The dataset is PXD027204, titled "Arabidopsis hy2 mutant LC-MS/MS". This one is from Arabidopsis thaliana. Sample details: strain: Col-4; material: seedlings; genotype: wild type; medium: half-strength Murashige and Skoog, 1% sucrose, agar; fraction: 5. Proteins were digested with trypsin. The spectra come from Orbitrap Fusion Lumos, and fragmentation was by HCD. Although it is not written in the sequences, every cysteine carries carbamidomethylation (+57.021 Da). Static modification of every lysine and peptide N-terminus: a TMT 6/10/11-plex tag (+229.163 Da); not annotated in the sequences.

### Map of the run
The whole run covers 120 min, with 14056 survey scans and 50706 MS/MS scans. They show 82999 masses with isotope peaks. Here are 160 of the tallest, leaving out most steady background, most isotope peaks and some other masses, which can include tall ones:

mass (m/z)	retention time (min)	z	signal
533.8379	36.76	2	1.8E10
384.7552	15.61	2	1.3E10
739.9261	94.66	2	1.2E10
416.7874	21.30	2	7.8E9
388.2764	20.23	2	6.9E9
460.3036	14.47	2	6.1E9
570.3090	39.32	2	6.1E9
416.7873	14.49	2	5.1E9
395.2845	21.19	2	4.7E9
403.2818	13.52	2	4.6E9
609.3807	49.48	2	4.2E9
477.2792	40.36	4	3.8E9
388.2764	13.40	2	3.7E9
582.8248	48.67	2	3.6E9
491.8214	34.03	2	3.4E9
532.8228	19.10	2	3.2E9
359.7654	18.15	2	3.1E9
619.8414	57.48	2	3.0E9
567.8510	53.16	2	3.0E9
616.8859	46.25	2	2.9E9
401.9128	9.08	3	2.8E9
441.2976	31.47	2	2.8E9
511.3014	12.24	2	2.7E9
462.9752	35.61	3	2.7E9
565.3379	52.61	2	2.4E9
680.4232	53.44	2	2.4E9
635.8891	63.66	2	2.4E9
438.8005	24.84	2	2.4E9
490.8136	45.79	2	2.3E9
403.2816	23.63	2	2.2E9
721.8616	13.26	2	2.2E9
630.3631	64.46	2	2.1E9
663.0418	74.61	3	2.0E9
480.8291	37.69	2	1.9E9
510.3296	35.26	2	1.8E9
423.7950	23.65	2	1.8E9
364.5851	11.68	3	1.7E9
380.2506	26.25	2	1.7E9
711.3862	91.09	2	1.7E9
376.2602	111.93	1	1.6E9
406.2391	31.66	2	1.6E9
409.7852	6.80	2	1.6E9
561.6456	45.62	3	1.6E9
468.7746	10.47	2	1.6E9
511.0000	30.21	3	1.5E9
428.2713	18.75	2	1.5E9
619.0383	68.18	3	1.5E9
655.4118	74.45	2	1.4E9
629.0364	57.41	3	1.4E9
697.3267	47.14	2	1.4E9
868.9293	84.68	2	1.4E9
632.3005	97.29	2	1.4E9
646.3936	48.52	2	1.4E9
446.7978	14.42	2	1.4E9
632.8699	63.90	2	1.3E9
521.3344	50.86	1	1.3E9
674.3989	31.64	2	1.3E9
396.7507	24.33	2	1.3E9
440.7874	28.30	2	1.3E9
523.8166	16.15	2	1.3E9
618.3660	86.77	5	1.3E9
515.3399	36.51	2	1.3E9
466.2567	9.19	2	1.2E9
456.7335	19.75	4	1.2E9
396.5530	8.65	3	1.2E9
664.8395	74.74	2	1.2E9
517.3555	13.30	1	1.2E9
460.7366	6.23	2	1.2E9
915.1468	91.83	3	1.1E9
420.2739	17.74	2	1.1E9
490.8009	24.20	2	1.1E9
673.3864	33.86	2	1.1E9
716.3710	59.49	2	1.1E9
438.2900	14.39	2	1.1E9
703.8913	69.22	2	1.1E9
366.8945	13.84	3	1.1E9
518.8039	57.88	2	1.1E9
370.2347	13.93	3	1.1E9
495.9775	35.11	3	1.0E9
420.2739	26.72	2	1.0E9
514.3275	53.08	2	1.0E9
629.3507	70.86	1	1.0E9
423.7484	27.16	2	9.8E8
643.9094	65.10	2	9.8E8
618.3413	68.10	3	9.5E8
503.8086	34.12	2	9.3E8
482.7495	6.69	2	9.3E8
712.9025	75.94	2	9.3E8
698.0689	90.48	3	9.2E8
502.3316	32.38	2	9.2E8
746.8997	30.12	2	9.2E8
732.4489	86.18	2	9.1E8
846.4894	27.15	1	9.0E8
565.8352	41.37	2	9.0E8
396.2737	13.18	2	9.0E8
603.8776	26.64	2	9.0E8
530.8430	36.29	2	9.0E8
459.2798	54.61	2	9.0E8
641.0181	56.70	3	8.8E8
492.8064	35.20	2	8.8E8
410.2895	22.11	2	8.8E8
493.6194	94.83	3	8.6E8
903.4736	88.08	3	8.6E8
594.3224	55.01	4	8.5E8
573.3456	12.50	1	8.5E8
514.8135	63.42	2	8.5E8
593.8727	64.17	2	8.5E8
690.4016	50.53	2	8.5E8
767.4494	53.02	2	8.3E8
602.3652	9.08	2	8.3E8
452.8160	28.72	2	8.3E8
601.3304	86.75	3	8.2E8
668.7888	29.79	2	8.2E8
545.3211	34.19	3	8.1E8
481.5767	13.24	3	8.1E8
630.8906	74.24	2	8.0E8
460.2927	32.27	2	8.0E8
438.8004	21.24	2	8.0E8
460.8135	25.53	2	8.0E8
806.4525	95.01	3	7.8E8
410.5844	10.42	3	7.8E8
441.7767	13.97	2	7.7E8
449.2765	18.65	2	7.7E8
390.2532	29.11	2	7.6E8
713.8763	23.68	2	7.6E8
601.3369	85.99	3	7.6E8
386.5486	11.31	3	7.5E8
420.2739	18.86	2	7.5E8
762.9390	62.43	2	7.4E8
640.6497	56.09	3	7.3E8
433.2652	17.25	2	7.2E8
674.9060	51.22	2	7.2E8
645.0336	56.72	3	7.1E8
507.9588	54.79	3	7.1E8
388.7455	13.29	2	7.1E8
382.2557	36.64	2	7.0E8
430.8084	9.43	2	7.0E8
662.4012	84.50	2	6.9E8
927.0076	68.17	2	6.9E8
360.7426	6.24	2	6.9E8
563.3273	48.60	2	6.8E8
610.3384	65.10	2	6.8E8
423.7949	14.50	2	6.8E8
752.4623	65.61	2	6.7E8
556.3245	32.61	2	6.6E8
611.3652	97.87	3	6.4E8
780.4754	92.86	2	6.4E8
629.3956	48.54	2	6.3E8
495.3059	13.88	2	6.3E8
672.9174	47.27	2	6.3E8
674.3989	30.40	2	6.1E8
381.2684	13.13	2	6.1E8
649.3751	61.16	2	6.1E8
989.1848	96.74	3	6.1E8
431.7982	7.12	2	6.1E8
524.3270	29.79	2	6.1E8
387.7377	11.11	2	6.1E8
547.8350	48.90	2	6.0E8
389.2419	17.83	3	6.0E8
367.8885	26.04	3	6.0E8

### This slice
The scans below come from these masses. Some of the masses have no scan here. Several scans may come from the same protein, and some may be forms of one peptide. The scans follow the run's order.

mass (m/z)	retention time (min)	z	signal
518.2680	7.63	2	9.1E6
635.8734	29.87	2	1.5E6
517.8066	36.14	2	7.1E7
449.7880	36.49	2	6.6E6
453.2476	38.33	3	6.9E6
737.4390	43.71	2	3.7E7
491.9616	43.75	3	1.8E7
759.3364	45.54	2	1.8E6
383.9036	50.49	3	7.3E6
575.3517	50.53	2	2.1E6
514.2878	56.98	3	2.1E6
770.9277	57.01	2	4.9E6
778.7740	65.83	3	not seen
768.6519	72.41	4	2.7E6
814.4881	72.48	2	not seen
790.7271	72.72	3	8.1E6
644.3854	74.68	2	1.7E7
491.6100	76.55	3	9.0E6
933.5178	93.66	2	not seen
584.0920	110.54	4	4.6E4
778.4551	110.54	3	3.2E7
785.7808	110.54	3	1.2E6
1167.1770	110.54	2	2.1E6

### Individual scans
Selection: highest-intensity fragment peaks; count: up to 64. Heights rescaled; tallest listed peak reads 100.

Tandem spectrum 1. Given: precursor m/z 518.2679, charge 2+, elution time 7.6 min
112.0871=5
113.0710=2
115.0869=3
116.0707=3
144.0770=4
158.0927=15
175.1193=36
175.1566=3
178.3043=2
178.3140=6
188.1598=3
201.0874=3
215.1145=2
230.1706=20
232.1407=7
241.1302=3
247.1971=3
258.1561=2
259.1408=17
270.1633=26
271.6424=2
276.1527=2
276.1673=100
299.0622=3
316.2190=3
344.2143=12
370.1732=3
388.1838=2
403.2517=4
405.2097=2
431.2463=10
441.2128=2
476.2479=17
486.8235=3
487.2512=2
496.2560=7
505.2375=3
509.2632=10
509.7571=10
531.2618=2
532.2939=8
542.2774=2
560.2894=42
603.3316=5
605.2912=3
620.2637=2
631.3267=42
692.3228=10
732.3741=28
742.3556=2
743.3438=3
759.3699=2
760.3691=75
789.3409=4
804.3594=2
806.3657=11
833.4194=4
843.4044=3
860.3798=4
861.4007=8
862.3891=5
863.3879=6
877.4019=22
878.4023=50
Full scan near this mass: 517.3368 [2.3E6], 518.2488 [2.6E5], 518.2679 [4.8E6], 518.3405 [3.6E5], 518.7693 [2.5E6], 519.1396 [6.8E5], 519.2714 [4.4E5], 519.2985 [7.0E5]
Candidate peptides: {"NSEAETR": "99%"}
Protein: Methyl-CpG-binding domain-containing protein 11 (MBD11, Q9LW00)
Ion assignments: imm(R-17) 112.0871 | y(1)-17 158.0927 | y(1) 175.1193 | int. EA 201.0874 | cleaved tag 230.1706 | y(2)-18 258.1561 | y(2)-17 259.1408 | y(2) 276.1673 | a(1) 316.2190 | b(1) 344.2143 | y(3)-17 388.1838 | a(2) 403.2517 | y(3) 405.2097 | b(2) 431.2463 | y(4) 476.2479 | precursor-18(2+) 509.2632 | precursor-17(2+) 509.7571 | a(3) 532.2939 | b(3)-18 542.2774 | b(3) 560.2894 | a(4) 603.3316 | y(5) 605.2912 | b(4) 631.3267 | y(6) 692.3228 | a(5) 732.3741 | b(5)-18 742.3556 | b(5)-17 743.3438 | b(5) 760.3691 | b(6)-18 843.4044

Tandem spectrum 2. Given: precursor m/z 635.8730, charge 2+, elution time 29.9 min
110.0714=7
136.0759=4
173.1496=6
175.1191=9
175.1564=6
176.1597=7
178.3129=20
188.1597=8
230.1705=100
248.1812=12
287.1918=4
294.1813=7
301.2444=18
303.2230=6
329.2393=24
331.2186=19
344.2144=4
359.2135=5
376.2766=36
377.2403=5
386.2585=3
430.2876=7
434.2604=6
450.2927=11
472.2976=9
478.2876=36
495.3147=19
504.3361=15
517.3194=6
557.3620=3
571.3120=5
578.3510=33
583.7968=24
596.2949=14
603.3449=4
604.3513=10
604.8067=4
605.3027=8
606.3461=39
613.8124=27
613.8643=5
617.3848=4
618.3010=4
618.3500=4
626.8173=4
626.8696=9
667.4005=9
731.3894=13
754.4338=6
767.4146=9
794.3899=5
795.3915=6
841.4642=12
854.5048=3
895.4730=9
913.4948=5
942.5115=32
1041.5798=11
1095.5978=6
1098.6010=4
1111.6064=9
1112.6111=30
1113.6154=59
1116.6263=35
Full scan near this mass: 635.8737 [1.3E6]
Candidate peptides: {"VTSSYQK": "99%"}
Protein: Uncharacterized protein (AXX17_At1g04460, A0A178WJG2)
Ion assignments: imm(Y) 136.0759 | cleaved tag 230.1705 | a(1) 301.2444 | b(1) 329.2393 | y(1) 376.2766 | b(2) 430.2876 | y(2) 504.3361 | b(3) 517.3194 | b(4) 604.3513 | precursor-18(2+) 626.8696 | y(3) 667.4005 | y(4) 754.4338 | b(5) 767.4146 | y(5) 841.4642 | b(6) 895.4730 | y(6) 942.5115

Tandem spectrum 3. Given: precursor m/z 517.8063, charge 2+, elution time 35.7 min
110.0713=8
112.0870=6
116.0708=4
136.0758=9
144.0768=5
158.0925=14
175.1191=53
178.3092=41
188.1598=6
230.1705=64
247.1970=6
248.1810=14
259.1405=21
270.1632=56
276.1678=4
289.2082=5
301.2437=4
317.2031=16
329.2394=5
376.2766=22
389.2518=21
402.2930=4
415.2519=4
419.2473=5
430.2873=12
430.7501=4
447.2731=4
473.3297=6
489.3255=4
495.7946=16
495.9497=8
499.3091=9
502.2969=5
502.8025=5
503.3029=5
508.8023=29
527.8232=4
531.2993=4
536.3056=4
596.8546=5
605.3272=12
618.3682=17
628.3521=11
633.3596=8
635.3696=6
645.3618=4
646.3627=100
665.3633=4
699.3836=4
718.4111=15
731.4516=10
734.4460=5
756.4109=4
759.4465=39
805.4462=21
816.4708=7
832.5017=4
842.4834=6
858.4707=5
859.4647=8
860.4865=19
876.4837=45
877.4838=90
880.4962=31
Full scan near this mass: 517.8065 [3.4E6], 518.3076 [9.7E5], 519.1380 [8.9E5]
Candidate peptides: {"SLSEITR": "55%", "SISEITR": "35%"}
The sequence fits with Ile and with Leu.
Protein: Glycolate oxidase 2 (GLO2, Q9LRS0)
Ion assignments (first sequence): imm(R-17) 112.0870 | y(1)-17 158.0925 | y(1) 175.1191 | cleaved tag 230.1705 | y(2)-17 259.1405 | y(2) 276.1678 | a(1) 289.2082 | b(1) 317.2031 | y(3) 389.2518 | a(2) 402.2930 | b(2) 430.2873 | a(3) 489.3255 | b(3)-18 499.3091 | precursor-18(2+) 508.8023 | y(5) 605.3272 | a(4) 618.3682 | b(4)-18 628.3521 | b(4) 646.3627 | y(6) 718.4111 | a(5) 731.4516 | b(5) 759.4465 | b(6)-18 842.4834

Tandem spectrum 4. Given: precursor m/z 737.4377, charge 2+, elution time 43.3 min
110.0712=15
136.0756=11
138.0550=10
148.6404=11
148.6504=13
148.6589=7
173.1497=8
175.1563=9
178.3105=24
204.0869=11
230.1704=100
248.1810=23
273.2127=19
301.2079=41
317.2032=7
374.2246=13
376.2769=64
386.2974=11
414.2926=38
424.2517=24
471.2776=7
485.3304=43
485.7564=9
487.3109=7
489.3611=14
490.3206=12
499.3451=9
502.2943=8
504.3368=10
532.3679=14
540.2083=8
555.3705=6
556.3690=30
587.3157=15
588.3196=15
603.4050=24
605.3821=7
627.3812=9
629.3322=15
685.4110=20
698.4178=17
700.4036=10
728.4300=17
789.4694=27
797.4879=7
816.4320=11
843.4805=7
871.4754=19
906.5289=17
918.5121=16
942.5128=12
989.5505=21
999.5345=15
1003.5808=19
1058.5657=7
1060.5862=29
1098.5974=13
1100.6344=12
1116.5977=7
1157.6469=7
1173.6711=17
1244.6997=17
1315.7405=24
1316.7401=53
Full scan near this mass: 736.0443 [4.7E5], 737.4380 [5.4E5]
Candidate peptides: {"ALAAEGEAGVK": "99%"}
Protein: Glycolate oxidase 2 (GLO2, Q9LRS0)
Ion assignments: cleaved tag 230.1704 | a(1) 273.2127 | b(1) 301.2079 | y(1) 376.2769 | a(2) 386.2974 | b(2) 414.2926 | b(3) 485.3304 | y(3) 532.3679 | b(4) 556.3690 | y(4) 603.4050 | b(5) 685.4110 | precursor-18(2+) 728.4300 | y(6) 789.4694 | a(7) 843.4805 | b(7) 871.4754 | y(7) 918.5121 | b(8) 942.5128 | y(8) 989.5505 | b(9) 999.5345 | y(9) 1060.5862 | b(10) 1098.5974 | y(10) 1173.6711

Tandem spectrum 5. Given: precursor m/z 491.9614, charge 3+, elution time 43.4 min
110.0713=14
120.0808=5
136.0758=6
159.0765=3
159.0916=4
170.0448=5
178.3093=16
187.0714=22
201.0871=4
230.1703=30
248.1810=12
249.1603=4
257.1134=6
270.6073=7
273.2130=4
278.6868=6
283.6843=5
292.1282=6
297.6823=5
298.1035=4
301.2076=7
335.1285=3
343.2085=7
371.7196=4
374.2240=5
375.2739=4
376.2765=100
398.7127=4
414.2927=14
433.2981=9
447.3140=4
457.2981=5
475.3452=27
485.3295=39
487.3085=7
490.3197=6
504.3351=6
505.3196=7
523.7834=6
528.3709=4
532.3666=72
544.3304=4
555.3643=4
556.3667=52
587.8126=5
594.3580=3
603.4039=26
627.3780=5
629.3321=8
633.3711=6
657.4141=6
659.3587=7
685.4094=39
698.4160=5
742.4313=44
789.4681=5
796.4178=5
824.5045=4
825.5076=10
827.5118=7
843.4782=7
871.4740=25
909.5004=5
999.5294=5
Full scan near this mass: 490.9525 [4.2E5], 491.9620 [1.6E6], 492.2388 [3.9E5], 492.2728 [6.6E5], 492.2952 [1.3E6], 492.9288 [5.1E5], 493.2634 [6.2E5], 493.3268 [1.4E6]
Same neutral mass as scan 4, at another charge and at about the same time. The peaks in common include scan 4's b(4), b(5), b(7), b(9), y(1), y(3), y(4) and y(6).
Candidate peptides: {"ALAAEGEAGVK": "99%"}
Protein: Glycolate oxidase 2 (GLO2, Q9LRS0)
Ion assignments: int. EG-28 159.0765 | int. EG 187.0714 | int. AE 201.0871 | cleaved tag 230.1703 | a(1) 273.2130 | b(1) 301.2076 | y(1) 376.2765 | b(2) 414.2927 | y(2) 475.3452 | b(3) 485.3295 | a(4) 528.3709 | y(3) 532.3666 | b(4) 556.3667 | y(4) 603.4039 | a(5) 657.4141 | b(5) 685.4094 | b(6) 742.4313 | y(6) 789.4681 | a(7) 843.4782 | b(7) 871.4740 | b(9) 999.5294

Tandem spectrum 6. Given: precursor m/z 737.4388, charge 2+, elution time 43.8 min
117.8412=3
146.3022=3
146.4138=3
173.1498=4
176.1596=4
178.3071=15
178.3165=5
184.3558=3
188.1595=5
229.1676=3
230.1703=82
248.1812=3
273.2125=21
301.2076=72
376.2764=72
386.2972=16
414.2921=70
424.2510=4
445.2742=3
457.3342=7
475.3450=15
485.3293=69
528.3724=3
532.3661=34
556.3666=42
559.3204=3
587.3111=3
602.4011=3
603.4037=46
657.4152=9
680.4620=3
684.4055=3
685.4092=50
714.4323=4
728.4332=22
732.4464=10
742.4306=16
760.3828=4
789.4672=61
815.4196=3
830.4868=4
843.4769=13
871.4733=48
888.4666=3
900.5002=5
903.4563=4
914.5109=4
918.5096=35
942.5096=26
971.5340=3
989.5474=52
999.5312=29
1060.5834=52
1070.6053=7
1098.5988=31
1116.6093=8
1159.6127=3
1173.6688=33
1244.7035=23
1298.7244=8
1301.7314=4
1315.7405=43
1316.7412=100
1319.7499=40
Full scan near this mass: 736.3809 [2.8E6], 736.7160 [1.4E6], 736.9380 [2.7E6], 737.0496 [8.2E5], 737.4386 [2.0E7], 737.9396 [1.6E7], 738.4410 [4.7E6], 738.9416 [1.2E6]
The same neutral mass as scan 5, in a different charge state and at about the same time. Shared peaks include scan 5's b(6), b(7), b(9), y(1), y(2), y(3), y(4) and y(6).
Candidate peptides: {"ALAAEGEAGVK": "99%"}
Protein: Glycolate oxidase 2 (GLO2, Q9LRS0)
Ion assignments: cleaved tag 230.1703 | a(1) 273.2125 | b(1) 301.2076 | y(1) 376.2764 | a(2) 386.2972 | b(2) 414.2921 | a(3) 457.3342 | y(2) 475.3450 | b(3) 485.3293 | a(4) 528.3724 | y(3) 532.3661 | b(4) 556.3666 | y(4) 603.4037 | a(5) 657.4152 | b(5) 685.4092 | y(5)-18 714.4323 | precursor-18(2+) 728.4332 | y(5) 732.4464 | b(6) 742.4306 | y(6) 789.4672 | a(7) 843.4769 | b(7) 871.4733 | y(7)-18 900.5002 | a(8) 914.5109 | y(7) 918.5096 | b(8) 942.5096 | y(8)-18 971.5340 | y(8) 989.5474 | b(9) 999.5312 | y(9) 1060.5834 | a(10) 1070.6053 | b(10) 1098.5988 | y(10) 1173.6688

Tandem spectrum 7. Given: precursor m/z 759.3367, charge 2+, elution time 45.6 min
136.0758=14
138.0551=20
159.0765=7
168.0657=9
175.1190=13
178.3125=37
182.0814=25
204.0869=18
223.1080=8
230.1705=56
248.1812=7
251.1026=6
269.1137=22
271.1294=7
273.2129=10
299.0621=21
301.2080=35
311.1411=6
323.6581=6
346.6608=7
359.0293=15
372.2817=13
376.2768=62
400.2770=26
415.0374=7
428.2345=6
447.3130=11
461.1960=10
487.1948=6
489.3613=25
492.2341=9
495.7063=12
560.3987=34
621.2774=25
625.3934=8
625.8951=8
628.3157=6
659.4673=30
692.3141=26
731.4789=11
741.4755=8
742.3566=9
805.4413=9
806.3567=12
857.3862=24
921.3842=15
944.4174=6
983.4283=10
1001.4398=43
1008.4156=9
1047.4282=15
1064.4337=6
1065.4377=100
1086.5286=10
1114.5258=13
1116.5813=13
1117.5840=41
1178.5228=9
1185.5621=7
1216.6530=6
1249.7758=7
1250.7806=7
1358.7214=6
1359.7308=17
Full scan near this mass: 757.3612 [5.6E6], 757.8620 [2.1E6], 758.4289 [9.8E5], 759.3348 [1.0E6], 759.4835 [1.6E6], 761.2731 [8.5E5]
Candidate peptides: {"M(ox)DEANDSGLASY": "99%"}
Protein: Glycolate oxidase 2 (GLO2, Q9LRS0) (or a close relative)
Ion assignments: imm(Y) 136.0758 | y(1) 182.0814 | cleaved tag 230.1705 | y(2)-18 251.1026 | y(2) 269.1137 | b(2)-64 428.2345 | b(2) 492.2341 | b(3) 621.2774 | b(4)-64 628.3157 | b(4) 692.3141 | b(5)-64 742.3566 | b(5) 806.3567 | b(6)-64 857.3862 | b(6) 921.3842 | b(7)-64 944.4174 | b(8)-64 1001.4398 | b(7) 1008.4156 | b(8)-18 1047.4282 | b(8) 1065.4377 | b(9)-64 1114.5258 | b(9) 1178.5228 | b(10)-64 1185.5621

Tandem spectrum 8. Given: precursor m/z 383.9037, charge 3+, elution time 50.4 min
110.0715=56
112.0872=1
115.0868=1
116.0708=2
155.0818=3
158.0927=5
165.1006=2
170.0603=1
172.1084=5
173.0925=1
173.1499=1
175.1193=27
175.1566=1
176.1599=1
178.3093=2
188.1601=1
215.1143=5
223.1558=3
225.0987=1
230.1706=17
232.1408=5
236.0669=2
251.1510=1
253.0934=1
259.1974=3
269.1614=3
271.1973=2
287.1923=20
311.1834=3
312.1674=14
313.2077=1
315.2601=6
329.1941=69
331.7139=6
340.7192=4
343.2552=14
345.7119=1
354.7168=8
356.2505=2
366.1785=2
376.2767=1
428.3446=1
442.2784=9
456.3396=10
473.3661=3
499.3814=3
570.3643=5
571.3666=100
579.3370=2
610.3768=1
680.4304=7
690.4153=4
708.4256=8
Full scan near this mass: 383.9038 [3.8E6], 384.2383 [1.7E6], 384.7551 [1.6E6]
Candidate peptides: {"ILDHIPGR": "99%"}
Protein: Alanine aminotransferase 2, mitochondrial (ALAAT2, Q9LDV4)
Ion assignments: imm(H) 110.0715 | imm(R-17) 112.0872 | int. PG 155.0818 | y(1)-17 158.0927 | y(3)(2+) 165.1006 | y(1) 175.1193 | y(2)-17 215.1143 | int. HI-28 223.1558 | int. DH-28 225.0987 | cleaved tag 230.1706 | y(2) 232.1408 | int. HI 251.1510 | int. DH 253.0934 | y(3)-18 311.1834 | y(3)-17 312.1674 | a(1) 315.2601 | y(3) 329.1941 | b(1) 343.2552 | b(4)-18(2+) 345.7119 | b(4)(2+) 354.7168 | int. LDH 366.1785 | a(2) 428.3446 | y(4) 442.2784 | b(2) 456.3396 | b(3) 571.3666 | y(5) 579.3370 | a(4) 680.4304 | b(4)-18 690.4153 | b(4) 708.4256

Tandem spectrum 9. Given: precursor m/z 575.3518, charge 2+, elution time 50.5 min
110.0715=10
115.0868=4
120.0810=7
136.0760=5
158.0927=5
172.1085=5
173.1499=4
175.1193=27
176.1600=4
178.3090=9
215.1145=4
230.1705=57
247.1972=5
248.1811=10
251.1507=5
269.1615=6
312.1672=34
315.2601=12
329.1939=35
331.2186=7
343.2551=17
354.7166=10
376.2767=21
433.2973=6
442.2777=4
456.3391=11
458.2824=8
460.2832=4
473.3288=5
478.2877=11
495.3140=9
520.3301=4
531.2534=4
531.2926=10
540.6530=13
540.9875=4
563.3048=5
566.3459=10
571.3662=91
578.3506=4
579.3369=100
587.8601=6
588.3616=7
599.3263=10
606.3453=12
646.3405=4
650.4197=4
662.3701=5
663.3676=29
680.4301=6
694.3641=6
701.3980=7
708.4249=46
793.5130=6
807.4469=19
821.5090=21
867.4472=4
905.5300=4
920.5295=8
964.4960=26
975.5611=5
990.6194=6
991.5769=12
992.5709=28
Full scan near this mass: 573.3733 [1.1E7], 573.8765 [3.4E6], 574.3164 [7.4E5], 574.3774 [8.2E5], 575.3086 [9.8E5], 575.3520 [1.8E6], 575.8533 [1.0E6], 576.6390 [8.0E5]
Same neutral mass as scan 8, at another charge and at about the same time. The peaks in common include scan 8's b(2), b(3), b(4), b(4)(2+), y(1), y(3), y(4) and y(5).
Candidate peptides: {"ILDHIPGR": "99%"}
Protein: Alanine aminotransferase 2, mitochondrial (ALAAT2, Q9LDV4)
Ion assignments: imm(H) 110.0715 | y(1)-17 158.0927 | y(1) 175.1193 | y(2)-17 215.1145 | cleaved tag 230.1705 | int. HI 251.1507 | y(3)-17 312.1672 | a(1) 315.2601 | y(3) 329.1939 | b(1) 343.2551 | b(4)(2+) 354.7166 | y(4) 442.2777 | b(2) 456.3391 | precursor-18(2+) 566.3459 | b(3) 571.3662 | y(5) 579.3369 | a(4) 680.4301 | y(6) 694.3641 | b(4) 708.4249 | a(5) 793.5130 | y(7) 807.4469 | b(5) 821.5090

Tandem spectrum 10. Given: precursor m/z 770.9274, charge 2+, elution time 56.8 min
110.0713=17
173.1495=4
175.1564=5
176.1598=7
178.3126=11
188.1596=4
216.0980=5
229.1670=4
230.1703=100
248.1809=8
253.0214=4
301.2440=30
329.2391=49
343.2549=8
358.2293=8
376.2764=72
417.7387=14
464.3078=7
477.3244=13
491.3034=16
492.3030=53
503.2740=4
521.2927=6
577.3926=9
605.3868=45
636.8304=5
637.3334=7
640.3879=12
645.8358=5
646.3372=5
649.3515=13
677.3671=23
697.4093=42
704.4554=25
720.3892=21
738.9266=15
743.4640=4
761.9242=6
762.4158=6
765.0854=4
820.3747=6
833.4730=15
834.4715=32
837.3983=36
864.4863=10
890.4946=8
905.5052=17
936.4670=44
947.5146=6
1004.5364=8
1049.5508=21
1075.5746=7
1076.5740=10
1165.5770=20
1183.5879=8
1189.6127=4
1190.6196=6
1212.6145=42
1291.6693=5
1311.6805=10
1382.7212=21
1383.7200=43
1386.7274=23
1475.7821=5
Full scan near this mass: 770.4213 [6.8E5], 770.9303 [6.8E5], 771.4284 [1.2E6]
Candidate peptides: {"VYIVCGEDK": "99%"}
Protein: Methylesterase 9 (MES9, O23171)
Ion assignments: cleaved tag 230.1703 | a(1) 301.2440 | b(1) 329.2391 | y(1) 376.2764 | a(2) 464.3078 | y(2) 491.3034 | b(2) 492.3030 | a(3) 577.3926 | b(3) 605.3868 | y(4) 677.3671 | b(4) 704.4554 | precursor-18(2+) 761.9242 | precursor-17(2+) 762.4158 | y(5)-17 820.3747 | y(5) 837.3983 | b(5) 864.4863 | y(6) 936.4670 | y(7) 1049.5508 | b(8) 1165.5770 | y(8) 1212.6145

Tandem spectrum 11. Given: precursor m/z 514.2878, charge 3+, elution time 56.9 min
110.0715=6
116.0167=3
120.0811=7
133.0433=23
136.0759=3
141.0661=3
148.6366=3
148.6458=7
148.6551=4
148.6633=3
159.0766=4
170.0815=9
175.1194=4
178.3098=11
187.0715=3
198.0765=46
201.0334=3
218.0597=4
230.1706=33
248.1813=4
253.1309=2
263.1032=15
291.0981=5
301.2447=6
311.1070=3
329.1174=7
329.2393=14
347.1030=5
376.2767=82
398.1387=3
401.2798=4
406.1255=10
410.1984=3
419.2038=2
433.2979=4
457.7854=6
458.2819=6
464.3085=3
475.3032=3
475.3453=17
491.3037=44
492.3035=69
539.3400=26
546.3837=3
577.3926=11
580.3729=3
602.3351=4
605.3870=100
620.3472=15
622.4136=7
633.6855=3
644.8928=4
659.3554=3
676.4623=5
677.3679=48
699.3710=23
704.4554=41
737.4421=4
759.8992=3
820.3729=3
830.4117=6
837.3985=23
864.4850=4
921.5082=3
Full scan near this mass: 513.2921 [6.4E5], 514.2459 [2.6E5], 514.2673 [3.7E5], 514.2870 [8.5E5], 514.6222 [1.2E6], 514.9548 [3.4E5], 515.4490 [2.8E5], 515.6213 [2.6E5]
Same neutral mass as scan 10, at another charge and at about the same time. Recurring here: scan 10's b(2), b(3), b(4), b(5), y(1), y(2), y(4) and y(5).
Candidate peptides: {"VYIVCGEDK": "99%"}
Protein: Methylesterase 9 (MES9, O23171)
Ion assignments: imm(C(cam)) 133.0433 | imm(Y) 136.0759 | int. GE-28 159.0766 | int. GE 187.0715 | int. CG 218.0597 | cleaved tag 230.1706 | a(1) 301.2447 | b(1) 329.2393 | int. CGE 347.1030 | y(1) 376.2767 | y(5)-18(2+) 410.1984 | y(5)(2+) 419.2038 | a(2) 464.3085 | y(2) 491.3037 | b(2) 492.3035 | a(3) 577.3926 | y(3)-18 602.3351 | b(3) 605.3870 | y(3) 620.3472 | y(4)-18 659.3554 | a(4) 676.4623 | y(4) 677.3679 | b(4) 704.4554 | y(5)-17 820.3729 | y(5) 837.3985 | b(5) 864.4850 | b(6) 921.5082

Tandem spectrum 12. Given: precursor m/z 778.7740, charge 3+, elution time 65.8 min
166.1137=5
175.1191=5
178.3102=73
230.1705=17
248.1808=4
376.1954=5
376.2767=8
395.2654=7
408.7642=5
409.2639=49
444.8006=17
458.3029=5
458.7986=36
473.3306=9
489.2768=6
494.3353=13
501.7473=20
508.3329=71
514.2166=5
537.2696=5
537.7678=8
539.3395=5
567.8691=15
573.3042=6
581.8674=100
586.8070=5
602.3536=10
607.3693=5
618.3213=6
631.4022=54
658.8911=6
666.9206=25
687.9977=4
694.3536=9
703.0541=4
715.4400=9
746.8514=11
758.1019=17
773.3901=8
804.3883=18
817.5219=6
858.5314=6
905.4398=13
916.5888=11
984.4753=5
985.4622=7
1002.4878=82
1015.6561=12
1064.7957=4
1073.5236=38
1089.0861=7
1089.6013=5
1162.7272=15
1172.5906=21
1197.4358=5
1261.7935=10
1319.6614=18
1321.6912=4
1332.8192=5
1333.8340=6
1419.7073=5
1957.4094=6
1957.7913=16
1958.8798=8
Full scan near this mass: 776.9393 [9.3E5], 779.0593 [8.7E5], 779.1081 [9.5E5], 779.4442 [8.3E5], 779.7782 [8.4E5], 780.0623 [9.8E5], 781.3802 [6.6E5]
Candidate peptides: {"KTEVVFVAPTGEEISNR": "99%"}
Protein: Methyl-CpG-binding domain-containing protein 11 (MBD11, Q9LW00)
Ion assignments: y(1) 175.1191 | cleaved tag 230.1705 | y(3) 376.1954 | b(3)(2+) 409.2639 | b(4)(2+) 458.7986 | y(4) 489.2768 | y(9)(2+) 501.7473 | b(5)(2+) 508.3329 | int. PTGEE 514.2166 | y(10)(2+) 537.2696 | b(6)(2+) 581.8674 | y(11)(2+) 586.8070 | y(5) 618.3213 | b(7)(2+) 631.4022 | b(8)(2+) 666.9206 | b(9)(2+) 715.4400 | y(7) 804.3883 | b(3) 817.5219 | y(8) 905.4398 | b(4) 916.5888 | y(9)-18 984.4753 | y(9)-17 985.4622 | y(9) 1002.4878 | b(5) 1015.6561 | y(10) 1073.5236 | b(6) 1162.7272 | y(11) 1172.5906 | b(7) 1261.7935 | y(12) 1319.6614

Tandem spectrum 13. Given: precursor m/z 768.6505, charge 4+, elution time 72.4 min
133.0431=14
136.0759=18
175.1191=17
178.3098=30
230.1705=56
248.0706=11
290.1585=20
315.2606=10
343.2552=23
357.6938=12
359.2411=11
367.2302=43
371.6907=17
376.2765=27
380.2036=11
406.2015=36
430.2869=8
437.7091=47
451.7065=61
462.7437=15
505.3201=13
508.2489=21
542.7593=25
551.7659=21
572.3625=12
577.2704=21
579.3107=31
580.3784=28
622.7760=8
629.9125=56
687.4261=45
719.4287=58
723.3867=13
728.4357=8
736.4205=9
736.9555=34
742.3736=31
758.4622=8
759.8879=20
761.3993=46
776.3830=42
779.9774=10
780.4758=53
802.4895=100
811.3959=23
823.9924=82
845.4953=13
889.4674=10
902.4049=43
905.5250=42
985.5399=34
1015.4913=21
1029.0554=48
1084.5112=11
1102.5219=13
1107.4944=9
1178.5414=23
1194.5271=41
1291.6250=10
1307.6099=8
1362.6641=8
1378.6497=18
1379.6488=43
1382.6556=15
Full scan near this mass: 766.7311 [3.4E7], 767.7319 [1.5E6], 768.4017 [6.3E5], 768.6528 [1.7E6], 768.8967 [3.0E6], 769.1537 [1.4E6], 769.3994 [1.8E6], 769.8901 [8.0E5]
Candidate peptides: {"HPDYCISCYSSVDVKPSIEK": "99%"}
Protein: hypothetical protein (AT9943_LOCUS3911, A0A7G2E0P5)
Ion assignments: imm(C(cam)) 133.0431 | imm(Y) 136.0759 | cleaved tag 230.1705 | int. SC 248.0706 | b(3)(2+) 290.1585 | b(1) 367.2302 | b(4)(2+) 371.6907 | y(1) 376.2765 | b(5)(2+) 451.7065 | y(2) 505.3201 | b(6)(2+) 508.2489 | b(7)-18(2+) 542.7593 | b(7)(2+) 551.7659 | int. DVK 572.3625 | b(3) 579.3107 | y(6)(2+) 580.3784 | b(8)-18(2+) 622.7760 | y(7)(2+) 629.9125 | y(8)(2+) 687.4261 | y(9)(2+) 736.9555 | b(4) 742.3736 | y(10)(2+) 780.4758 | y(5) 802.4895 | y(11)(2+) 823.9924 | b(5) 902.4049 | y(12)(2+) 905.5250 | y(13)(2+) 985.5399 | b(6) 1015.4913 | y(14)(2+) 1029.0554 | b(7)-18 1084.5112 | b(7) 1102.5219
Looks chimeric with: LSACDLCEIAR [z=2] - y(1) 175.1191 | y(3) 359.2411 | b(2) 430.2869 | y(6) 761.3993 | b(5) 776.3830 | b(6) 889.4674 | y(9) 1107.4944 | b(8) 1178.5414 | y(10) 1194.5271 | b(9) 1291.6250 | b(10) 1362.6641

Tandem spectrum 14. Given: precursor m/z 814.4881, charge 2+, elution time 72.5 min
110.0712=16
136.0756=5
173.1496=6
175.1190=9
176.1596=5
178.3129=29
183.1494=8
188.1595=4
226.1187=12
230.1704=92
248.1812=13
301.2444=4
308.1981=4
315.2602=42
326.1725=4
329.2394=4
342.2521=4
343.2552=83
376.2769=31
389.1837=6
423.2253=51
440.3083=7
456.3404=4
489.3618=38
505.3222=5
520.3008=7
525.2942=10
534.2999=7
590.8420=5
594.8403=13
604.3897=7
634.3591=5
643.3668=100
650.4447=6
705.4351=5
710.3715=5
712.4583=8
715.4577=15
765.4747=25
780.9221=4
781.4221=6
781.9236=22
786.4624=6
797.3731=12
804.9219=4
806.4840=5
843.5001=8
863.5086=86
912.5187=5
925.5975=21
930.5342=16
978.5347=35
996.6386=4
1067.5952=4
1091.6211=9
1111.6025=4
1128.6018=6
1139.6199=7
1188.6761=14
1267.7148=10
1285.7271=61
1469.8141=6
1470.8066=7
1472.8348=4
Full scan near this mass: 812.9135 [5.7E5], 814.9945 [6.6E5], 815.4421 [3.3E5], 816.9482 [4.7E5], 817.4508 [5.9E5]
Candidate peptides: {"LPPIN(deam)GTTDLK": "99%"}
Protein: hypothetical protein (AT9943_LOCUS3911, A0A7G2E0P5)
Ion assignments: cleaved tag 230.1704 | int. PPI 308.1981 | a(1) 315.2602 | int. PIN(deam) 326.1725 | b(1) 343.2552 | y(1) 376.2769 | int. PPIN(deam) 423.2253 | b(2) 440.3083 | y(2) 489.3618 | y(9)(2+) 594.8403 | y(3) 604.3897 | y(10)-18(2+) 634.3591 | y(10)(2+) 643.3668 | b(4) 650.4447 | y(4) 705.4351 | b(5) 765.4747 | y(5) 806.4840 | y(6) 863.5086 | y(7) 978.5347 | y(8) 1091.6211 | b(9) 1139.6199 | y(9) 1188.6761 | y(10)-18 1267.7148 | y(10) 1285.7271

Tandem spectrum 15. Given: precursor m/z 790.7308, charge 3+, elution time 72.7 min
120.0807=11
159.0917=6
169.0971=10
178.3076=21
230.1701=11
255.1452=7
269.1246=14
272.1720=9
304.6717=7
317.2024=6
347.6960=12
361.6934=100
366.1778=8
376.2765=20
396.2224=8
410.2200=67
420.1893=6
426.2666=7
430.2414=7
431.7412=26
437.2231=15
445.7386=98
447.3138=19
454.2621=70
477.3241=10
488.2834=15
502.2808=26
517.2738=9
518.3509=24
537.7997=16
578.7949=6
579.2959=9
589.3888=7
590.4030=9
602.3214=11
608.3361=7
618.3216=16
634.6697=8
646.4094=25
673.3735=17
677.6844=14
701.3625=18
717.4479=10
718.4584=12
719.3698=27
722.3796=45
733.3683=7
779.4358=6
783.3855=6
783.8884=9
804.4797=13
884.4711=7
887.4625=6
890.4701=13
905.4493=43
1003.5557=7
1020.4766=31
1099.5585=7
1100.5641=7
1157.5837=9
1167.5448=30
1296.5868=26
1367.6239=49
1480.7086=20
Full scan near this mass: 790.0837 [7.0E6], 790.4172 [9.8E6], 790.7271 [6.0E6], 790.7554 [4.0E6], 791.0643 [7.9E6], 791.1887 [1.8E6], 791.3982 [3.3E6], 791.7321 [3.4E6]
Candidate peptides: {"SHPGNPAIAEFDWTTSGTPR": "99%"}
Protein: Methyl-CpG-binding domain-containing protein 11 (MBD11, Q9LW00)
Ion assignments: imm(F) 120.0807 | imm(W) 159.0917 | int. PA 169.0971 | cleaved tag 230.1701 | y(2)-17 255.1452 | int. PGN 269.1246 | y(2) 272.1720 | b(4)(2+) 304.6717 | b(1) 317.2024 | b(5)(2+) 361.6934 | int. PGNP 366.1778 | int. NPAI 396.2224 | b(6)(2+) 410.2200 | a(2) 426.2666 | y(4) 430.2414 | b(7)-17(2+) 437.2231 | b(7)(2+) 445.7386 | b(2) 454.2621 | b(8)(2+) 502.2808 | y(5) 517.2738 | b(9)(2+) 537.7997 | b(10)(2+) 602.3214 | b(4) 608.3361 | y(6) 618.3216 | y(7)-18 701.3625 | y(7) 719.3698 | b(5) 722.3796 | b(12)(2+) 733.3683 | b(7) 890.4701 | y(8) 905.4493 | b(8) 1003.5557 | y(9) 1020.4766 | y(10) 1167.5448 | y(11) 1296.5868 | y(12) 1367.6239 | y(13) 1480.7086
Looks chimeric with: LENSPGGSQGFNFSAGAAAK [z=3] - y(1) 376.2765 | y(2) 447.3138 | y(3) 518.3509 | y(4) 589.3888 | y(5) 646.4094 | b(4) 673.3735 | y(6) 717.4479 | y(7) 804.4797 | b(7) 884.4711 | b(9) 1099.5585

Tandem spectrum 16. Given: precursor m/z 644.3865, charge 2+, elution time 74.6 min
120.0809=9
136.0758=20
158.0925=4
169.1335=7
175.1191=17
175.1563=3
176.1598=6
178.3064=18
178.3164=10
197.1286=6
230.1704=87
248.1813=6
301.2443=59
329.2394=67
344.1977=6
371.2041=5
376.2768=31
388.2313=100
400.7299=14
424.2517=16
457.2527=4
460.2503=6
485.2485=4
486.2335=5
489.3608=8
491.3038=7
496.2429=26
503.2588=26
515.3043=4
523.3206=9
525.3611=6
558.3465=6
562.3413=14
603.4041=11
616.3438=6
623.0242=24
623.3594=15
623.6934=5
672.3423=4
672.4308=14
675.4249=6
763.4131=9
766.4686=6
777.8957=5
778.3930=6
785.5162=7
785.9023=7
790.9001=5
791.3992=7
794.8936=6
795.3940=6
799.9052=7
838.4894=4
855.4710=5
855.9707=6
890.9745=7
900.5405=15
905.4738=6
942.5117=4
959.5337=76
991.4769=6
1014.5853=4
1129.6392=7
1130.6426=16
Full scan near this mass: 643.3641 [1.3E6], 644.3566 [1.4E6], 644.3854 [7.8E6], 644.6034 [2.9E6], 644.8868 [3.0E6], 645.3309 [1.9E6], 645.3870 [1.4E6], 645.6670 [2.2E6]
Candidate peptides: {"VPVFLDGGVR": "99%"}
Protein: Glycolate oxidase 2 (GLO2, Q9LRS0)
Ion assignments: imm(F) 120.0809 | y(1)-17 158.0925 | int. PV-28 169.1335 | y(1) 175.1191 | int. PV 197.1286 | cleaved tag 230.1704 | a(1) 301.2443 | b(1) 329.2394 | int. PVF 344.1977 | y(4)-17 371.2041 | y(4) 388.2313 | y(5)-18 485.2485 | y(5)-17 486.2335 | y(5) 503.2588 | b(3) 525.3611 | y(6) 616.3438 | b(4) 672.4308 | y(7) 763.4131 | b(5) 785.5162 | b(6) 900.5405 | y(9)-17 942.5117 | y(9) 959.5337 | b(8) 1014.5853

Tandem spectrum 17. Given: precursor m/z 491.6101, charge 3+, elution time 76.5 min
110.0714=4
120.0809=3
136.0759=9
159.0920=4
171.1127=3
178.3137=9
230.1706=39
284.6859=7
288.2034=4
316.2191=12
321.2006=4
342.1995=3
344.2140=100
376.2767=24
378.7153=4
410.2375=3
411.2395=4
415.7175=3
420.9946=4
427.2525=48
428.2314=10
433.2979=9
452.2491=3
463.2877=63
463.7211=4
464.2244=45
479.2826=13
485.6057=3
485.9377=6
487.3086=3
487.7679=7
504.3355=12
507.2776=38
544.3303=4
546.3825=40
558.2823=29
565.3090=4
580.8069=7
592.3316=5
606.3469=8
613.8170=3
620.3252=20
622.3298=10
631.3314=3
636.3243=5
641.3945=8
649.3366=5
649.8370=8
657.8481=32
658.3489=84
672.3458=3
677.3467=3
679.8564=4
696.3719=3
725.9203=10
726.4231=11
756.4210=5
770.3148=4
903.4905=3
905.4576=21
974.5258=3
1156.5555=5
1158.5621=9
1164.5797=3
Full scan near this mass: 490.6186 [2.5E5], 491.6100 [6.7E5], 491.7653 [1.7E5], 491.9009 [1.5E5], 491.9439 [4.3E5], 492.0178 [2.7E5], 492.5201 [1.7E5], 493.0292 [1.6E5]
Candidate peptides: {"NFEGLDLGK with a sodium ion in place of a proton (+21.982 Da); the site is not settled": "90%"}
Protein: Glycolate oxidase 2 (GLO2, Q9LRS0) (or a close relative)
Ion assignments: imm(F) 120.0809 | cleaved tag 230.1706 | a(1) 316.2191 | y(4)(2+) 342.1995 | b(1) 344.2140 | y(1) 376.2767 | y(6)(2+) 427.2525 | y(2) 433.2979 | a(2) 463.2877 | precursor-18(3+) 485.6057 | precursor-17(3+) 485.9377 | y(3) 546.3825 | y(8)(2+) 565.3090 | a(3) 592.3316 | b(3) 620.3252 | b(4) 677.3467

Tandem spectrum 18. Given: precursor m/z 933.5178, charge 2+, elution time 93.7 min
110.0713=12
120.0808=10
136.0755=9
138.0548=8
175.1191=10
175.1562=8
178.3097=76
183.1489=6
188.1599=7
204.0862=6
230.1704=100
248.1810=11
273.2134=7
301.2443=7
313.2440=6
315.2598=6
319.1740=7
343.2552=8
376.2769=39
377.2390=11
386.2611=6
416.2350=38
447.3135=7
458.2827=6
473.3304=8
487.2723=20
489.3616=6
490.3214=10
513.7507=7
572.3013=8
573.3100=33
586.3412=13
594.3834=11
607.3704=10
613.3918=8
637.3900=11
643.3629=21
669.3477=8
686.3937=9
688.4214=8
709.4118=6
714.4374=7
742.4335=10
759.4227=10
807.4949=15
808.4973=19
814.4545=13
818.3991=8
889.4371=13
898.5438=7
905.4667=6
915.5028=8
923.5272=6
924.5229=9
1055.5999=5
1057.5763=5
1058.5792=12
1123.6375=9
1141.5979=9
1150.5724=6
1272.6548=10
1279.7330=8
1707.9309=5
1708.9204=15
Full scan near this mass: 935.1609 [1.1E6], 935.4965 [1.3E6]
Candidate peptides: {"VEDIQTLEDFAK": "99%"}
Protein: Methylesterase 9 (MES9, O23171)
Ion assignments: imm(F) 120.0808 | cleaved tag 230.1704 | a(1) 301.2443 | y(1) 376.2769 | y(2) 447.3135 | b(2) 458.2827 | b(3) 573.3100 | y(3) 594.3834 | b(4) 686.3937 | y(4) 709.4118 | b(5) 814.4545 | b(6) 915.5028 | precursor-18(2+) 924.5229 | b(9) 1272.6548

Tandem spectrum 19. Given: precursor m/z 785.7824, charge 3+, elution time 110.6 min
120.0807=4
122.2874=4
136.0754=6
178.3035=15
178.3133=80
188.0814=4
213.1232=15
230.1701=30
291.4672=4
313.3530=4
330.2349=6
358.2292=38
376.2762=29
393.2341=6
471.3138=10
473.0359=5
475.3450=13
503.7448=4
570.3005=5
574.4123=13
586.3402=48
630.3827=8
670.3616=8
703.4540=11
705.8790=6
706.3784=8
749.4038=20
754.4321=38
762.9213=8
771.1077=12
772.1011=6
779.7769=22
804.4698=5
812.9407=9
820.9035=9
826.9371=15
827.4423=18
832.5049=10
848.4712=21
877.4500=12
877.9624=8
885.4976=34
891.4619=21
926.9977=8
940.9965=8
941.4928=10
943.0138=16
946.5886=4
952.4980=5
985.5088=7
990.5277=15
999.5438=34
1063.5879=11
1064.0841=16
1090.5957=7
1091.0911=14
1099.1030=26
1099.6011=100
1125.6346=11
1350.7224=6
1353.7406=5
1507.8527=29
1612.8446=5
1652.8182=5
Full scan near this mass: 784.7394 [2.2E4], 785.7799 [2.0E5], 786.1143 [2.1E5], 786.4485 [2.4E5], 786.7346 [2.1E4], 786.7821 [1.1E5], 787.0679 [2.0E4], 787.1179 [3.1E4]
Candidate peptides: {"QLDYVPATISALEEVVK + a sodium ion in place of a proton (+21.982 Da) (site open)": "90%"}
Protein: Glycolate oxidase 2 (GLO2, Q9LRS0) (or a close relative)
Ion assignments: imm(Y) 136.0754 | cleaved tag 230.1701 | a(1) 330.2349 | b(1) 358.2292 | y(1) 376.2762 | b(2) 471.3138 | y(2) 475.3450 | y(3) 574.4123 | b(3) 586.3402 | y(4) 703.4540 | b(4) 749.4038 | y(12)(2+) 754.4321 | precursor-18(3+) 779.7769 | b(5) 848.4712 | y(14)(2+) 885.4976 | y(15)(2+) 943.0138 | y(16)(2+) 999.5438 | b(8)-18 1099.6011 | y(8) 1125.6346 | y(12) 1507.8527

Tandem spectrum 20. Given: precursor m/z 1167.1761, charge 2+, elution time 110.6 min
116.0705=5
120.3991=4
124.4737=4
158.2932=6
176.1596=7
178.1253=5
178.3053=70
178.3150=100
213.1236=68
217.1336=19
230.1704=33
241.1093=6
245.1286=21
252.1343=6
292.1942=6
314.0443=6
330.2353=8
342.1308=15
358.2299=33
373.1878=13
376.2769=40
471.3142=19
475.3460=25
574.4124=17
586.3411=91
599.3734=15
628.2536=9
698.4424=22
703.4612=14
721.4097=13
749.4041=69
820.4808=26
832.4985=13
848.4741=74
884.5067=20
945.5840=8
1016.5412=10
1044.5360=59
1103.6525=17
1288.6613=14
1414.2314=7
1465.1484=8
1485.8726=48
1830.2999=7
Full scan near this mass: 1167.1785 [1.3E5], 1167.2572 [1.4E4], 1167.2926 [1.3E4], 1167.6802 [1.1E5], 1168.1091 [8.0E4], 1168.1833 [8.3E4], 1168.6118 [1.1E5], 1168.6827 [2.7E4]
Relative to scan 19, the neutral mass is about 21.99 Da lighter. Shared peaks include scan 19's b(2), b(3), b(4), b(5), y(1), y(2), y(3) and y(4). Moved by the same mass: that scan's y(8) to 1103.6525, y(12) to 1485.8726.
Candidate peptides: {"QLDYVPATISALEEVVK": "99%"}
Protein: Glycolate oxidase 2 (GLO2, Q9LRS0) (or a close relative)
Ion assignments: cleaved tag 230.1704 | a(1) 330.2353 | b(1) 358.2299 | y(1) 376.2769 | b(2) 471.3142 | y(2) 475.3460 | y(3) 574.4124 | b(3) 586.3411 | y(4) 703.4612 | a(4) 721.4097 | b(4) 749.4041 | a(5) 820.4808 | y(5) 832.4985 | b(5) 848.4741 | y(6) 945.5840 | y(8) 1103.6525 | y(12) 1485.8726

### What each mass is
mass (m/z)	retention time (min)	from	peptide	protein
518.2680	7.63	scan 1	NSEAETR	MBD11
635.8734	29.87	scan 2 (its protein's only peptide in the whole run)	VTSSYQK	Uncharacterized protein (A0A178WJG2) (rests on one peptide)
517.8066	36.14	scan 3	SLSEITR (I or L uncertain)	GLO2
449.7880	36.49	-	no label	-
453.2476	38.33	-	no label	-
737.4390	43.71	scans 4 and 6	ALAAEGEAGVK	GLO2
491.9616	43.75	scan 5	ALAAEGEAGVK	GLO2
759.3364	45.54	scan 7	M(ox)DEANDSGLASY	GLO2 (or a close relative)
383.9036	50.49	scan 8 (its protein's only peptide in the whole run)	ILDHIPGR	ALAAT2 (rests on one peptide)
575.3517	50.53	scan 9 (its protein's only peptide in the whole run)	ILDHIPGR	ALAAT2 (rests on one peptide)
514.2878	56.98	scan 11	VYIVCGEDK	MES9
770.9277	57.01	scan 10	VYIVCGEDK	MES9
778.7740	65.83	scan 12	KTEVVFVAPTGEEISNR	MBD11
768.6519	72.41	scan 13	HPDYCISCYSSVDVKPSIEK	hypothetical protein (A0A7G2E0P5)
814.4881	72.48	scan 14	LPPIN(deam)GTTDLK	hypothetical protein (A0A7G2E0P5)
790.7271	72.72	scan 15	SHPGNPAIAEFDWTTSGTPR	MBD11
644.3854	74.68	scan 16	VPVFLDGGVR	GLO2
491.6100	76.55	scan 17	NFEGLDLGK with a sodium ion in place of a proton (+21.982 Da) (unlocalised)	GLO2 (or a close relative)
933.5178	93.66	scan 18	VEDIQTLEDFAK	MES9
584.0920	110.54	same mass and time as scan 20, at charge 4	QLDYVPATISALEEVVK	GLO2 (or a close relative)
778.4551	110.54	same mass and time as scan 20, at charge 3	QLDYVPATISALEEVVK	GLO2 (or a close relative)
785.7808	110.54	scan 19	QLDYVPATISALEEVVK with a sodium ion in place of a proton (+21.982 Da); the site is not settled	GLO2 (or a close relative)
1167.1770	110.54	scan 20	QLDYVPATISALEEVVK	GLO2 (or a close relative)

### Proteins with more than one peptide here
- Scans 1, 12 and 15: 3 peptides of Methyl-CpG-binding domain-containing protein 11 (MBD11, Q9LW00). These scans cover residues 32-48, 57-76 and 224-230 of its 254 residues.
- Scans 3, 4, 5, 6, 7, 16, 17, 19 and 20: 6 peptides of Glycolate oxidase 2 (GLO2, Q9LRS0). These scans cover residues 182-202, 258-274, 280-289, 314-324 and 345-351 of its 367 residues. 3 of the peptides could also come from a close relative.
- Scans 10, 11 and 18: 2 peptides of Methylesterase 9 (MES9, O23171). These scans cover residues 46-57 and 199-207 of its 256 residues.
- Scans 13 and 14: 2 peptides of hypothetical protein (AT9943_LOCUS3911, A0A7G2E0P5). These scans cover residues 253-272 and 331-341 of its 386 residues.